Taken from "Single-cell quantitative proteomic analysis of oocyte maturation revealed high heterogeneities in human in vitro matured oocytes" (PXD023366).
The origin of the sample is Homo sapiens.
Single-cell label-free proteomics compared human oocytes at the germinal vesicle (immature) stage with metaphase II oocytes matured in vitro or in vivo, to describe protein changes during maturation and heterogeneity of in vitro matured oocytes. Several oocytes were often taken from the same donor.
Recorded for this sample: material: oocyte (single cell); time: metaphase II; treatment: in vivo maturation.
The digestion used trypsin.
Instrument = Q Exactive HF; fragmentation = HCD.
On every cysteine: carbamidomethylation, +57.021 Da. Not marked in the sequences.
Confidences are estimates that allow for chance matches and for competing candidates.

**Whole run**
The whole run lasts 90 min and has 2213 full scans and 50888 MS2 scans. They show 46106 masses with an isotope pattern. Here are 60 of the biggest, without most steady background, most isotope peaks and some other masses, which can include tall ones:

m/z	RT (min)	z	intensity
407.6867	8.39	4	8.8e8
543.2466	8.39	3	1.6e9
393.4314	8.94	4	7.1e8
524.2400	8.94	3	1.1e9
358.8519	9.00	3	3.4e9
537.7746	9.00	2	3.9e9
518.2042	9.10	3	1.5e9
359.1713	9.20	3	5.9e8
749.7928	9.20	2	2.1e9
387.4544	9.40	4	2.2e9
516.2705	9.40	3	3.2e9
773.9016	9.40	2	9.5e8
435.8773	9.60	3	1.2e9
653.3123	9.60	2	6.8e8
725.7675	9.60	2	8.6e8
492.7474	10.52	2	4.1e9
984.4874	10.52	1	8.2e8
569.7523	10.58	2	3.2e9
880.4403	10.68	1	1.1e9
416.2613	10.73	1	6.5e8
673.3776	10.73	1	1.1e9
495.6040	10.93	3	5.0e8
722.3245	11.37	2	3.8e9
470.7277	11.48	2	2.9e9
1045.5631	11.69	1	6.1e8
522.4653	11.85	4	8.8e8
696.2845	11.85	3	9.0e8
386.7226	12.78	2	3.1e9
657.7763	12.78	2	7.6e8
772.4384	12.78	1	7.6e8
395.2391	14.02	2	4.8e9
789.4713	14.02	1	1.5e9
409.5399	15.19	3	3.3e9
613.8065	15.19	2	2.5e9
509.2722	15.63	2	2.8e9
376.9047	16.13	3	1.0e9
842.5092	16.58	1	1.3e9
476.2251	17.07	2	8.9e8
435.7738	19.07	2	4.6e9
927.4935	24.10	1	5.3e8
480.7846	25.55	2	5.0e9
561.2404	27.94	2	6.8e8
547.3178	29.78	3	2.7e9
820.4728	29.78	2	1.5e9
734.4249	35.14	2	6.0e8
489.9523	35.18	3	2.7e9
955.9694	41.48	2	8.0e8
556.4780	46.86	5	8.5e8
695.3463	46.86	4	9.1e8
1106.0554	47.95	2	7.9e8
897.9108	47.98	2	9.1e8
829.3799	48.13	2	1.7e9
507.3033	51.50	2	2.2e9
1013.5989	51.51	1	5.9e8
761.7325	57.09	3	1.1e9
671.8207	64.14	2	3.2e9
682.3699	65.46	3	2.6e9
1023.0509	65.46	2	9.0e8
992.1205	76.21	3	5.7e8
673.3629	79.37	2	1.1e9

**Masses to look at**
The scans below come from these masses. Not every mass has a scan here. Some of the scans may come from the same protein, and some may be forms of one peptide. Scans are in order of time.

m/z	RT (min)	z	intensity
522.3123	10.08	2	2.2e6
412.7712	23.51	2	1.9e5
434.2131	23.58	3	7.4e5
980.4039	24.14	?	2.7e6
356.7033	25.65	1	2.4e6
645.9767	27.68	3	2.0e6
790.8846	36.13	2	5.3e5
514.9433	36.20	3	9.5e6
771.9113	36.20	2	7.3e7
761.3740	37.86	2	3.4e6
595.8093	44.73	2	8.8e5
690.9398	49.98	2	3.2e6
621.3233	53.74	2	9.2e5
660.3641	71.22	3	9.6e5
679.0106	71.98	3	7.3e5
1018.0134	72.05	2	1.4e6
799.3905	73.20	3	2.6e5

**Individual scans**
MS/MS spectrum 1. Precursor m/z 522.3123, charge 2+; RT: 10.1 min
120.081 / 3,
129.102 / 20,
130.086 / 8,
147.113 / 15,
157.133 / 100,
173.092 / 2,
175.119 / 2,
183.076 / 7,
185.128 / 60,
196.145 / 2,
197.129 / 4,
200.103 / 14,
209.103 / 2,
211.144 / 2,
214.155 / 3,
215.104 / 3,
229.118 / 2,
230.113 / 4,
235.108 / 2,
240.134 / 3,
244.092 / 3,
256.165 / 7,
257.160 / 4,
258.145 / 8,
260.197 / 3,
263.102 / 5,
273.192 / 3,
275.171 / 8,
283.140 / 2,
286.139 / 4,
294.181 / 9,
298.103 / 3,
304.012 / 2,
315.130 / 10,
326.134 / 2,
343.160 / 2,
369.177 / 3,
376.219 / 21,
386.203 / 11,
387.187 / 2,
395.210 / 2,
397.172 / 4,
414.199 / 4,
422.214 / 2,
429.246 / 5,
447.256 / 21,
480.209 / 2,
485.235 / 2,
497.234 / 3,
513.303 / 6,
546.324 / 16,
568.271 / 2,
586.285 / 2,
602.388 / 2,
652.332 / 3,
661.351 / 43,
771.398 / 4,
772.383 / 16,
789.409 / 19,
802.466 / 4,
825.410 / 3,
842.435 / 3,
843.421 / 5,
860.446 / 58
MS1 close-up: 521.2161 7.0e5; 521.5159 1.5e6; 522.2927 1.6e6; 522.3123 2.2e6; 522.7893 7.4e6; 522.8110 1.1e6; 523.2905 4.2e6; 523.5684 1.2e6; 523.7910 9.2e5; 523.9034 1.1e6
Possible identities:
1. QLAEVEVKK | 30%
Peak annotations: 129.102 = y1-H2O, 130.086 = y1-NH3, 147.113 = y1, 214.155 = a2, 513.303 = precursor-H2O++, 602.388 = y5, 652.332 = b6-H2O, 802.466 = y7

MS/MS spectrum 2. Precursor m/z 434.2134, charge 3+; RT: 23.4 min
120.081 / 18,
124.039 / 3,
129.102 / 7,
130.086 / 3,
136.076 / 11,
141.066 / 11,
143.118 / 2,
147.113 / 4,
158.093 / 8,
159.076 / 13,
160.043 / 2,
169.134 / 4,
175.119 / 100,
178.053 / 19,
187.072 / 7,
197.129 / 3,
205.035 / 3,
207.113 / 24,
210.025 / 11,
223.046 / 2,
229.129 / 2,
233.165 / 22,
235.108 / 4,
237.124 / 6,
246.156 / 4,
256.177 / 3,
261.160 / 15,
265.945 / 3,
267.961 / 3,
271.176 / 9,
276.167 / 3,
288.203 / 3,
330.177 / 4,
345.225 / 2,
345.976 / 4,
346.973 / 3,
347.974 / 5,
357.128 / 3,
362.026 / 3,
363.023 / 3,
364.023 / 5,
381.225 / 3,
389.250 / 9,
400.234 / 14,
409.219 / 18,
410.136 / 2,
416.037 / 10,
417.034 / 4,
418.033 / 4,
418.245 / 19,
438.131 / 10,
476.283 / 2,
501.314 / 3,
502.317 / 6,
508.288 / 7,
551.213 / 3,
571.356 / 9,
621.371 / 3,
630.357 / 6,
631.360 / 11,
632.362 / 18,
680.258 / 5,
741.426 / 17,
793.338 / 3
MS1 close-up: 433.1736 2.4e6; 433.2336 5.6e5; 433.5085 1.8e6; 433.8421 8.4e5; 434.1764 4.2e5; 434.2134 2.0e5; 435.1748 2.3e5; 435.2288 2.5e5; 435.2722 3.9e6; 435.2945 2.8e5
Possible identities:
1. VRELELVYAR, carrying an iron(III) ion in place of three protons (+52.911 Da) at an undetermined site | 90%
Peak annotations: 120.081 = b2-NH3++, 136.076 = imm(Y), 158.093 = y1-NH3, 175.119 = y1, 229.129 = y2-NH3, 246.156 = y2, 256.177 = b2, 409.219 = y3, 410.136 = a3, 438.131 = b3, 508.288 = y4, 551.213 = b4, 621.371 = y5, 680.258 = b5, 793.338 = b6

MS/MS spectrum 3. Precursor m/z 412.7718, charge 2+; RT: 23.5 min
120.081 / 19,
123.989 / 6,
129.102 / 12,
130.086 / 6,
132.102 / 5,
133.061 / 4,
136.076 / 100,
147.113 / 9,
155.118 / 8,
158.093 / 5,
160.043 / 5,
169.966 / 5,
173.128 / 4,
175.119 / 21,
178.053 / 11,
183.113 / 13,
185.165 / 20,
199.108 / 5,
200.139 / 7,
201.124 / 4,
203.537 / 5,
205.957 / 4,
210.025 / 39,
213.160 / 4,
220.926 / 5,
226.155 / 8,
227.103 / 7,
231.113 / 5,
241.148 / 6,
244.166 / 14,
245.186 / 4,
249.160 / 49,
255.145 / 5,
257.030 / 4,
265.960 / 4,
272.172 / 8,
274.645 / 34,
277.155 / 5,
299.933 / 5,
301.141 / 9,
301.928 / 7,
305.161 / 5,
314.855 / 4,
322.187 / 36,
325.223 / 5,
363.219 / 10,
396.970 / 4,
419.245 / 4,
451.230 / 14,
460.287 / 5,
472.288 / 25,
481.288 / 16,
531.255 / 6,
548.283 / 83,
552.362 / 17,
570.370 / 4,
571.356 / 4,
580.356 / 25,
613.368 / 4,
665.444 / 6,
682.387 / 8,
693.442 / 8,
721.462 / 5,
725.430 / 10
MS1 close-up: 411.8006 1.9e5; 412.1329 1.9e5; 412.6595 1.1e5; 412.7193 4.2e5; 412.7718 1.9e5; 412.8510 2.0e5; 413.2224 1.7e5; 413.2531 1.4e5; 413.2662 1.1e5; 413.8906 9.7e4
Possible identities: no confident match

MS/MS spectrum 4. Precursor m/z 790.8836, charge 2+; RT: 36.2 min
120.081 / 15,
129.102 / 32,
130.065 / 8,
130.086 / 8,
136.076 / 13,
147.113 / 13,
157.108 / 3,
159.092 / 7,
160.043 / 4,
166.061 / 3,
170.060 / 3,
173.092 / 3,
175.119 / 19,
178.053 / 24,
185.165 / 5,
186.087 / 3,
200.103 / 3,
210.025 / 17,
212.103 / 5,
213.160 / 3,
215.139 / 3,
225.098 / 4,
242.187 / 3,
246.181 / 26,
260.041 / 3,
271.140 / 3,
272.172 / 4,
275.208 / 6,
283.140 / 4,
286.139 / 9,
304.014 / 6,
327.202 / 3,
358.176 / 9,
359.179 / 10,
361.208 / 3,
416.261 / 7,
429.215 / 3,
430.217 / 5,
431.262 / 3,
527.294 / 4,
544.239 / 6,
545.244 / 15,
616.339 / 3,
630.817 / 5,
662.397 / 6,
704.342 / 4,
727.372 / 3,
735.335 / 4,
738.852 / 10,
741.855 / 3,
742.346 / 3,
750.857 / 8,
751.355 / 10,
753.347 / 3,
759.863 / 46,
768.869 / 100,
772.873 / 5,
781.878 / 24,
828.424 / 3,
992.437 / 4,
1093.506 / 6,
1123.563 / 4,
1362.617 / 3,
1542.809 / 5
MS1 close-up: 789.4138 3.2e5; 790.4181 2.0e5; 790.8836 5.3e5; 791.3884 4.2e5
Possible identities:
1. AQALAIETEAELQR and a calcium ion in place of two protons (+37.947 Da), position not fixed by the fragments | 35%
Peak annotations: 157.108 = y1-H2O, 175.119 = y1, 200.103 = b2, 271.140 = b3, 416.261 = y3, 527.294 = y4-H2O, 616.339 = y5, 727.372 = y6-H2O, 735.335 = b7, 781.878 = precursor-H2O++, 828.424 = y7-H2O

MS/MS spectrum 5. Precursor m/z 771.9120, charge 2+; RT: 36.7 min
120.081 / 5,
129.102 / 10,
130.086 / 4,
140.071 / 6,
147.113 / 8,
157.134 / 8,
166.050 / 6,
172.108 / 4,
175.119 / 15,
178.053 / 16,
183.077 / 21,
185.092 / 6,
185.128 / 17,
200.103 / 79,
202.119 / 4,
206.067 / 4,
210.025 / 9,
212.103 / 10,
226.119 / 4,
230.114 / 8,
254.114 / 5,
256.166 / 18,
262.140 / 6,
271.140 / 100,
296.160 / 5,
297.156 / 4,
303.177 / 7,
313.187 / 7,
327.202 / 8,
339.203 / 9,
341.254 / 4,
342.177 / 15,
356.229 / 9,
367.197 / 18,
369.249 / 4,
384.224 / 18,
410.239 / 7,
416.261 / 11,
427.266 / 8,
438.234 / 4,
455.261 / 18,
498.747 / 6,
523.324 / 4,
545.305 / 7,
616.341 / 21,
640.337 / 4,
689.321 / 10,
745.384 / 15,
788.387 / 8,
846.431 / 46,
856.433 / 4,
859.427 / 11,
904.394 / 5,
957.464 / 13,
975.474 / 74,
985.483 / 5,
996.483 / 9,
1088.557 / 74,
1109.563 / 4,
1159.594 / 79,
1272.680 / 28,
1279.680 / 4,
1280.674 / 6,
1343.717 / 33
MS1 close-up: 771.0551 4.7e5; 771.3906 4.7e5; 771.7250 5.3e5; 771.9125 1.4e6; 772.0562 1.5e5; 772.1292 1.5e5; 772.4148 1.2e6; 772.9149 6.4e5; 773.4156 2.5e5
Possible identities:
1. AQALAIETEAELQR | 99%
Peak annotations: 157.134 = internal AL-CO, 172.108 = a2, 175.119 = y1, 183.077 = b2-NH3, 185.128 = internal AL, 200.103 = b2, 254.114 = b3-NH3, 256.166 = internal ALA, 271.140 = b3, 303.177 = y2, 313.187 = internal QAL, 356.229 = a4, 367.197 = b4-NH3, 369.249 = internal ALAI, 384.224 = b4, 416.261 = y3, 427.266 = a5, 438.234 = b5-NH3, 455.261 = b5, 545.305 = y4, 616.341 = y5, 745.384 = y6, 846.431 = y7, 957.464 = y8-H2O, 975.474 = y8, 1088.557 = y9, 1159.594 = y10, 1272.680 = y11, 1343.717 = y12

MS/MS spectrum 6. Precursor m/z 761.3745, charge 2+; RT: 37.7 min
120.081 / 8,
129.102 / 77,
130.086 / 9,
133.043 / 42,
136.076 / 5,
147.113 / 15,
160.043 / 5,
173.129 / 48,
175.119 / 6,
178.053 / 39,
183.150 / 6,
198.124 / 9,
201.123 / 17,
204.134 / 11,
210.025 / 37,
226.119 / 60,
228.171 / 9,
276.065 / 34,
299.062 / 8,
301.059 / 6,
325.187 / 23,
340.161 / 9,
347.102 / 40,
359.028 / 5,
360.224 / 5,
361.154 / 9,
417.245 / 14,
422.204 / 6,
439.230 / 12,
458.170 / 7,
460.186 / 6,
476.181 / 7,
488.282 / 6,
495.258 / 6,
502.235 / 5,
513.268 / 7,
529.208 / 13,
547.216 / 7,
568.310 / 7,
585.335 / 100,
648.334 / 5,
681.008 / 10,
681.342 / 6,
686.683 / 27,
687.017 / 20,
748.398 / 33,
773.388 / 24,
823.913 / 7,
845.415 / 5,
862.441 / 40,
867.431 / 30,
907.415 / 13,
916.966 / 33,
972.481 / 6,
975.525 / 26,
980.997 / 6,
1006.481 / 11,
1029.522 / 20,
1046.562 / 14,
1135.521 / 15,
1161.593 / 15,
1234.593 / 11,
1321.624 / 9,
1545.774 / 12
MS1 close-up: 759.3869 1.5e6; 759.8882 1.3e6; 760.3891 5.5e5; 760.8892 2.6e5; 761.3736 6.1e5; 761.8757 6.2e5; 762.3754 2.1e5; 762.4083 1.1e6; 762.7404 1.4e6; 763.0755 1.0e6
Possible identities:
1. SLCDALNYPAGNVK | 99%
Peak annotations: 129.102 = y1-H2O, 130.086 = y1-NH3, 133.043 = imm(C(cam)), 136.076 = imm(Y), 147.113 = y1, 173.129 = a2, 201.123 = b2, 226.119 = internal PAG, 228.171 = y2-H2O, 340.161 = internal PAGN, 347.102 = internal CDA, 360.224 = y3, 361.154 = b3, 417.245 = y4, 439.230 = internal PAGNV, 458.170 = b4-H2O, 460.186 = internal LCDA, 476.181 = b4, 488.282 = y5, 529.208 = b5-H2O, 547.216 = b5, 568.310 = y6-NH3, 585.335 = y6, 748.398 = y7, 845.415 = y8-NH3, 862.441 = y8, 975.525 = y9, 1046.562 = y10, 1161.593 = y11, 1321.624 = y12

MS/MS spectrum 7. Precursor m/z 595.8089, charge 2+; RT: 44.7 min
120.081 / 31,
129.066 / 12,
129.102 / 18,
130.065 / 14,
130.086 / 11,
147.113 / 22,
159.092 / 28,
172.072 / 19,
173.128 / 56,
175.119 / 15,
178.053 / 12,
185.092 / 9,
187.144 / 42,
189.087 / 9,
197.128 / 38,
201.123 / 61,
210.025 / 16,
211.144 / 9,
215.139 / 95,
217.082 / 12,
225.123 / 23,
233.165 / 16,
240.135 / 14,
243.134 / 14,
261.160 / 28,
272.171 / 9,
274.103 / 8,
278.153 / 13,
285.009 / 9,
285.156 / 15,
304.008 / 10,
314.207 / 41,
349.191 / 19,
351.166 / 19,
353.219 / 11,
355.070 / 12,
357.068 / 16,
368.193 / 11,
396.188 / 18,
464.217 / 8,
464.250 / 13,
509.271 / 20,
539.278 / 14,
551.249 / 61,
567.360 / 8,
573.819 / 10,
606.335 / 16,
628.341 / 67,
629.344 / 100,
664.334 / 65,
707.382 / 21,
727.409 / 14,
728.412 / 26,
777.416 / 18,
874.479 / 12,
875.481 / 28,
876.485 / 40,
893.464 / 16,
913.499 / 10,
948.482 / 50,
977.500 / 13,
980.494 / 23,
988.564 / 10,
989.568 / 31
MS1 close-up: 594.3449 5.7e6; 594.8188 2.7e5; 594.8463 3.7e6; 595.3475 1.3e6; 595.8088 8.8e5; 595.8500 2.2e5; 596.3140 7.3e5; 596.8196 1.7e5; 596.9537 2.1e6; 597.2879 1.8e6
Possible identities:
1. EIGNIISDAMK | 99%
Peak annotations: 129.102 = y1-H2O, 130.086 = y1-NH3, 147.113 = y1, 215.139 = a2, 225.123 = b2-H2O, 243.134 = b2, 274.103 = internal SDA, 278.153 = y2, 285.156 = internal IGN, 349.191 = y3, 396.188 = b4-H2O, 464.217 = y4, 509.271 = b5-H2O, 551.249 = y5, 664.334 = y6, 777.416 = y7, 948.482 = y9
Likely co-fragmented peptide: SILFVPTSAPR/2 at m/z 594.34, with 175.119 = y1, 201.123 = b2, 272.171 = y2, 314.207 = b3, 628.341 = y6, 727.409 = y7, 874.479 = y8

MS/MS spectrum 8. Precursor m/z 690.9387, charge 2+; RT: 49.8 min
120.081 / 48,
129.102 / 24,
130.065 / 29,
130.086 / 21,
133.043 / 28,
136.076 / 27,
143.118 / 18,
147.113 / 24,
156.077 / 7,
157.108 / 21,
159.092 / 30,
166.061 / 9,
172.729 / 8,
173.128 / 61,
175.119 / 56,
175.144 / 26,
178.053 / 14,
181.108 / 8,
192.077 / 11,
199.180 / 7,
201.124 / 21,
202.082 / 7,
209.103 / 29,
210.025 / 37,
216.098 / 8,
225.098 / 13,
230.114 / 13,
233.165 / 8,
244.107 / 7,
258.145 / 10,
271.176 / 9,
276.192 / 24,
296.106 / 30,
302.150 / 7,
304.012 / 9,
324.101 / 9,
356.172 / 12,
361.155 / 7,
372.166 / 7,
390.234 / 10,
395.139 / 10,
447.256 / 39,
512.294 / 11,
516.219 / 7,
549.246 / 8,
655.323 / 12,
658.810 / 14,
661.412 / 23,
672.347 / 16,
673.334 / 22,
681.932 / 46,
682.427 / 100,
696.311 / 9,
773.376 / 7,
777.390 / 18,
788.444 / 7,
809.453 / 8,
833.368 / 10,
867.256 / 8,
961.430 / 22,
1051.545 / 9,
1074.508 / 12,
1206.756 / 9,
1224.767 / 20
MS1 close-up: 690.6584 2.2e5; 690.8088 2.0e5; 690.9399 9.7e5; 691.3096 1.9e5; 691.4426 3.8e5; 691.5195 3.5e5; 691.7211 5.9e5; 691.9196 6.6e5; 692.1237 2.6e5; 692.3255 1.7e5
Possible identities:
1. RPVQVLLSSLLR | 60%
Peak annotations: 157.108 = y1-H2O, 175.119 = y1, 271.176 = y2-NH3, 681.932 = precursor-H2O++, 682.427 = precursor-NH3++, 1206.756 = b11, 1224.767 = y11

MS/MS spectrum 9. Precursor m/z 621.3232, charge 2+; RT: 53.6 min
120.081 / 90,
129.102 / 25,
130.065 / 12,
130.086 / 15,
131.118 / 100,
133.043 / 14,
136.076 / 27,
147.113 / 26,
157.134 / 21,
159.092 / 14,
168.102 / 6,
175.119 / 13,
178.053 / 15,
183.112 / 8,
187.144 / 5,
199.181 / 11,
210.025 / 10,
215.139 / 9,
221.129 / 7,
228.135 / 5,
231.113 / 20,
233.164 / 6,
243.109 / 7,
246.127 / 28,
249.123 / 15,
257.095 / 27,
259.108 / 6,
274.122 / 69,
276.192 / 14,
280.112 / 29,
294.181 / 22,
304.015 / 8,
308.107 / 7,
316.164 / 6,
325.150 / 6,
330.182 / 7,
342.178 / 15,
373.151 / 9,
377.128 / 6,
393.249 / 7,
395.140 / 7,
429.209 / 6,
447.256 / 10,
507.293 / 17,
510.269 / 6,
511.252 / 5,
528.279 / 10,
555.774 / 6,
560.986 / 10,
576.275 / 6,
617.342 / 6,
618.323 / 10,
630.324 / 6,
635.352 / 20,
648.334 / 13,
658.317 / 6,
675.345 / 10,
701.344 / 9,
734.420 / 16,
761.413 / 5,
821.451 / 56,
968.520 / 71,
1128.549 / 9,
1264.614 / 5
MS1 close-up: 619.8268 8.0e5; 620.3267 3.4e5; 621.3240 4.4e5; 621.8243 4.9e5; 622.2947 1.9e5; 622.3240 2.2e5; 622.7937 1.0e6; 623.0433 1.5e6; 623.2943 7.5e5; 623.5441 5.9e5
Possible identities:
1. LCFSVQNVFK | 99%
Peak annotations: 120.081 = imm(F), 129.102 = y1-H2O, 130.086 = y1-NH3, 133.043 = imm(C(cam)), 147.113 = y1, 228.135 = internal VQ, 243.109 = internal QN, 246.127 = a2, 274.122 = b2, 280.112 = internal CF-CO, 294.181 = y2, 308.107 = internal CF, 342.178 = internal VQN, 377.128 = internal CFS-H2O, 393.249 = y3, 395.140 = internal CFS, 429.209 = internal SVQN, 507.293 = y4, 555.774 = y9-H2O++, 618.323 = y5-NH3, 635.352 = y5, 734.420 = y6, 821.451 = y7, 968.520 = y8, 1128.549 = y9

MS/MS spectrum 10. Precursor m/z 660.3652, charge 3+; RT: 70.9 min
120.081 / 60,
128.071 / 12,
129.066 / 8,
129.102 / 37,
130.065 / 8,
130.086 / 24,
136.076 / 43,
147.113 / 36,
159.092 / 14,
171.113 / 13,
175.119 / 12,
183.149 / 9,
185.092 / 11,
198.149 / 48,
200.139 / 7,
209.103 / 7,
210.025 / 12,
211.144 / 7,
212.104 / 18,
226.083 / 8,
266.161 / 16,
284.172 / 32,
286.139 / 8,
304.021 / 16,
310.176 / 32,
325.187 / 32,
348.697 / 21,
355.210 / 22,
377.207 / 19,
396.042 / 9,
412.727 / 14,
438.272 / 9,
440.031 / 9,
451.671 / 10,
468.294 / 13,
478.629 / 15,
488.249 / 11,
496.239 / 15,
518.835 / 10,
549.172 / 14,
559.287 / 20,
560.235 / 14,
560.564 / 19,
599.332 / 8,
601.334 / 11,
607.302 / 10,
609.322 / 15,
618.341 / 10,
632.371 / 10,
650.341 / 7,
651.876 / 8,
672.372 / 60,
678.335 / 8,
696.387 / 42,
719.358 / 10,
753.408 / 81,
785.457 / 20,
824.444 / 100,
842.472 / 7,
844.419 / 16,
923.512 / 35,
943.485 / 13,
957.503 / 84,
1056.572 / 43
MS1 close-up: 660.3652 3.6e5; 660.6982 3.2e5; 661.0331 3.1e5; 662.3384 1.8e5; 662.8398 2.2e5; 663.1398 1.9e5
Possible identities:
1. IPNIYAIGDVVAGPMLAHK | 95%
Peak annotations: 129.066 = internal AG, 129.102 = y1-H2O, 130.086 = y1-NH3, 136.076 = imm(Y), 147.113 = y1, 171.113 = internal IG, 183.149 = a2, 209.103 = internal AH, 211.144 = b2, 212.104 = internal PN, 266.161 = y2-H2O, 284.172 = y2, 286.139 = internal IGD, 325.187 = b3, 348.697 = y6++, 355.210 = y3, 377.207 = y7++, 412.727 = y8++, 438.272 = b4, 468.294 = y4, 488.249 = internal PNIY, 559.287 = internal PNIYA, 599.332 = y5, 601.334 = b5, 672.372 = b6, 696.387 = y6, 753.408 = y7, 785.457 = b7, 824.444 = y8, 842.472 = b8, 923.512 = y9, 957.503 = b9, 1056.572 = b10

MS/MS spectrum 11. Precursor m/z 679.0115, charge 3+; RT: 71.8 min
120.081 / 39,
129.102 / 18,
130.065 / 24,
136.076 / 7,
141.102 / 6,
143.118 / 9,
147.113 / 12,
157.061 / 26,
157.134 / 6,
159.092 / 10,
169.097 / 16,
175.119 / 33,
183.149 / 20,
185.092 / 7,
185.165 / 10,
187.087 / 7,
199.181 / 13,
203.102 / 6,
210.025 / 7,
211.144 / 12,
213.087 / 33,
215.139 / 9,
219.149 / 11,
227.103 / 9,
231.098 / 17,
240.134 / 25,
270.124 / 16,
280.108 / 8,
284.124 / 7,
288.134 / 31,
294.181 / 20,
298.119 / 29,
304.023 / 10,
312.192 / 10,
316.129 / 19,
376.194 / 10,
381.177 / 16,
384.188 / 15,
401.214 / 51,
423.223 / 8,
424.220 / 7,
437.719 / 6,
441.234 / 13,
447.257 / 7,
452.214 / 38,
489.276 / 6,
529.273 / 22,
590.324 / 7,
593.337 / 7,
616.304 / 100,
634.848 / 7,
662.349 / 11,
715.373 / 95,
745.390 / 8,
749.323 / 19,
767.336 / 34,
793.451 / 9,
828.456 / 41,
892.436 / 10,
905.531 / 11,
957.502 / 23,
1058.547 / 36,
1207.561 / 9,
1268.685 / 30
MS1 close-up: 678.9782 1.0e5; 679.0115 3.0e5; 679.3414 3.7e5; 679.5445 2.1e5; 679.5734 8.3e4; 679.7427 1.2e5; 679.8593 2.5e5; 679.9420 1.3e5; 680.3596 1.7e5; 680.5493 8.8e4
Possible identities:
1. EWPDPAAPITEIVSQPER | 99%
Peak annotations: 141.102 = internal PA-CO, 159.092 = imm(W), 169.097 = internal PA, 175.119 = y1, 183.149 = internal PI-CO, 185.092 = internal PD-CO, 203.102 = internal TE-CO, 211.144 = internal PI, 213.087 = internal PD, 215.139 = internal IT, 227.103 = internal PE, 231.098 = internal TE, 240.134 = internal PAA, 284.124 = internal DPA, 288.134 = a2, 294.181 = internal PIT-H2O, 298.119 = b2-H2O, 312.192 = internal PIT, 316.129 = b2, 381.177 = internal PDPA, 384.188 = y3-NH3, 401.214 = y3, 441.234 = internal PITE, 452.214 = internal PDPAA, 529.273 = y4, 616.304 = y5, 634.848 = y11++, 715.373 = y6, 749.323 = b7-H2O, 767.336 = b7, 828.456 = y7, 957.502 = y8, 1058.547 = y9, 1207.561 = b11, 1268.685 = y11

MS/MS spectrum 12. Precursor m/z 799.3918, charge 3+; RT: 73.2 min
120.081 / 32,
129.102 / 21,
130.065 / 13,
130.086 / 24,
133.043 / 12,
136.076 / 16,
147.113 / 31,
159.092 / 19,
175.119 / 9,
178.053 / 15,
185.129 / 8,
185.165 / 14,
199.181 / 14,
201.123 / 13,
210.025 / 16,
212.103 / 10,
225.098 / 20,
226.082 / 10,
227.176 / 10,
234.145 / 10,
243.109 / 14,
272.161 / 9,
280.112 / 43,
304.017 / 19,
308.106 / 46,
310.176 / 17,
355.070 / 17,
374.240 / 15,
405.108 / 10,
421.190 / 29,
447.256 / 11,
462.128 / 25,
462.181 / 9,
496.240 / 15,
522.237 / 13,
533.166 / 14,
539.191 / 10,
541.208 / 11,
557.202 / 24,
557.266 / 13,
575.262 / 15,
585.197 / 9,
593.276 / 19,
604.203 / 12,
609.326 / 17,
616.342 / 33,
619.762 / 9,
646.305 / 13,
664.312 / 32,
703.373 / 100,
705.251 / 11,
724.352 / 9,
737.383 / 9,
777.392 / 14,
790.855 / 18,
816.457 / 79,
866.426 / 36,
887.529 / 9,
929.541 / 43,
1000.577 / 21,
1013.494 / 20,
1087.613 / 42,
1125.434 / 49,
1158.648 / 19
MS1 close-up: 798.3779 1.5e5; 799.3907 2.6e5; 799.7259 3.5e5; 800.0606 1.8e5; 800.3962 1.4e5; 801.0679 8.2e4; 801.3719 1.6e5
Possible identities:
1. CFITAAGCEDLASALISNQNLK | 99%
Peak annotations: 120.081 = imm(F), 129.102 = y1-H2O, 130.086 = y1-NH3, 133.043 = a1, 147.113 = y1, 185.129 = internal LA, 199.181 = internal LI-CO, 201.123 = internal IS, 227.176 = internal LI, 243.109 = internal NQ, 272.161 = internal LAS, 280.112 = a2, 308.106 = b2, 374.240 = y3, 405.108 = internal CED, 421.190 = b3, 462.128 = internal GCED, 522.237 = b4, 575.262 = b5-H2O, 593.276 = b5, 616.342 = y5, 646.305 = b6-H2O, 664.312 = b6, 703.373 = y6, 816.457 = y7, 929.541 = y8, 1000.577 = y9, 1087.613 = y10, 1125.434 = b10, 1158.648 = y11

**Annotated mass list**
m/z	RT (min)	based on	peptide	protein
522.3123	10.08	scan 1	QLAEVEVKK (only a guess)	MVP, if the peptide is right
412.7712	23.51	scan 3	unknown	-
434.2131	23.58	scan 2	VRELELVYAR + an iron(III) ion in place of three protons (+52.911 Da) (site open)	MVP
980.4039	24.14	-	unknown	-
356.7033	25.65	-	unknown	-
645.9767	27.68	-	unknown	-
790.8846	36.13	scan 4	AQALAIETEAELQR, carrying a calcium ion in place of two protons (+37.947 Da) at an undetermined site (only a guess)	MVP, if the peptide is right
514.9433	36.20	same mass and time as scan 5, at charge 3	AQALAIETEAELQR	MVP
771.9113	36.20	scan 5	AQALAIETEAELQR	MVP
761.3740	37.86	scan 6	SLCDALNYPAGNVK	NLRP4
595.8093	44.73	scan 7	EIGNIISDAMK	HSPD1
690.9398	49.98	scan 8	RPVQVLLSSLLR (uncertain)	NLRP4, if the peptide is right
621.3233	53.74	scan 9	LCFSVQNVFK	NLRP4
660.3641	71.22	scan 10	IPNIYAIGDVVAGPMLAHK	DLD
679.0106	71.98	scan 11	EWPDPAAPITEIVSQPER	NLRP4
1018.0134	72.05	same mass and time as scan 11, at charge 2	EWPDPAAPITEIVSQPER	NLRP4
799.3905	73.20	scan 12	CFITAAGCEDLASALISNQNLK	NLRP4

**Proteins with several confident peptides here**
- Scans 2 and 5: 2 peptides of Major vault protein (MVP, Q14764). These scans cover residues 748-761 and 765-774 of its 893 residues. Scans 1 and 4 may belong here too.
- Scans 6, 9, 11 and 12: 4 peptides of NACHT, LRR and PYD domains-containing protein 4 (NLRP4, Q96MN2). These scans cover residues 208-225, 602-611, 713-726 and 846-867 of its 994 residues. Scan 8 may belong here too.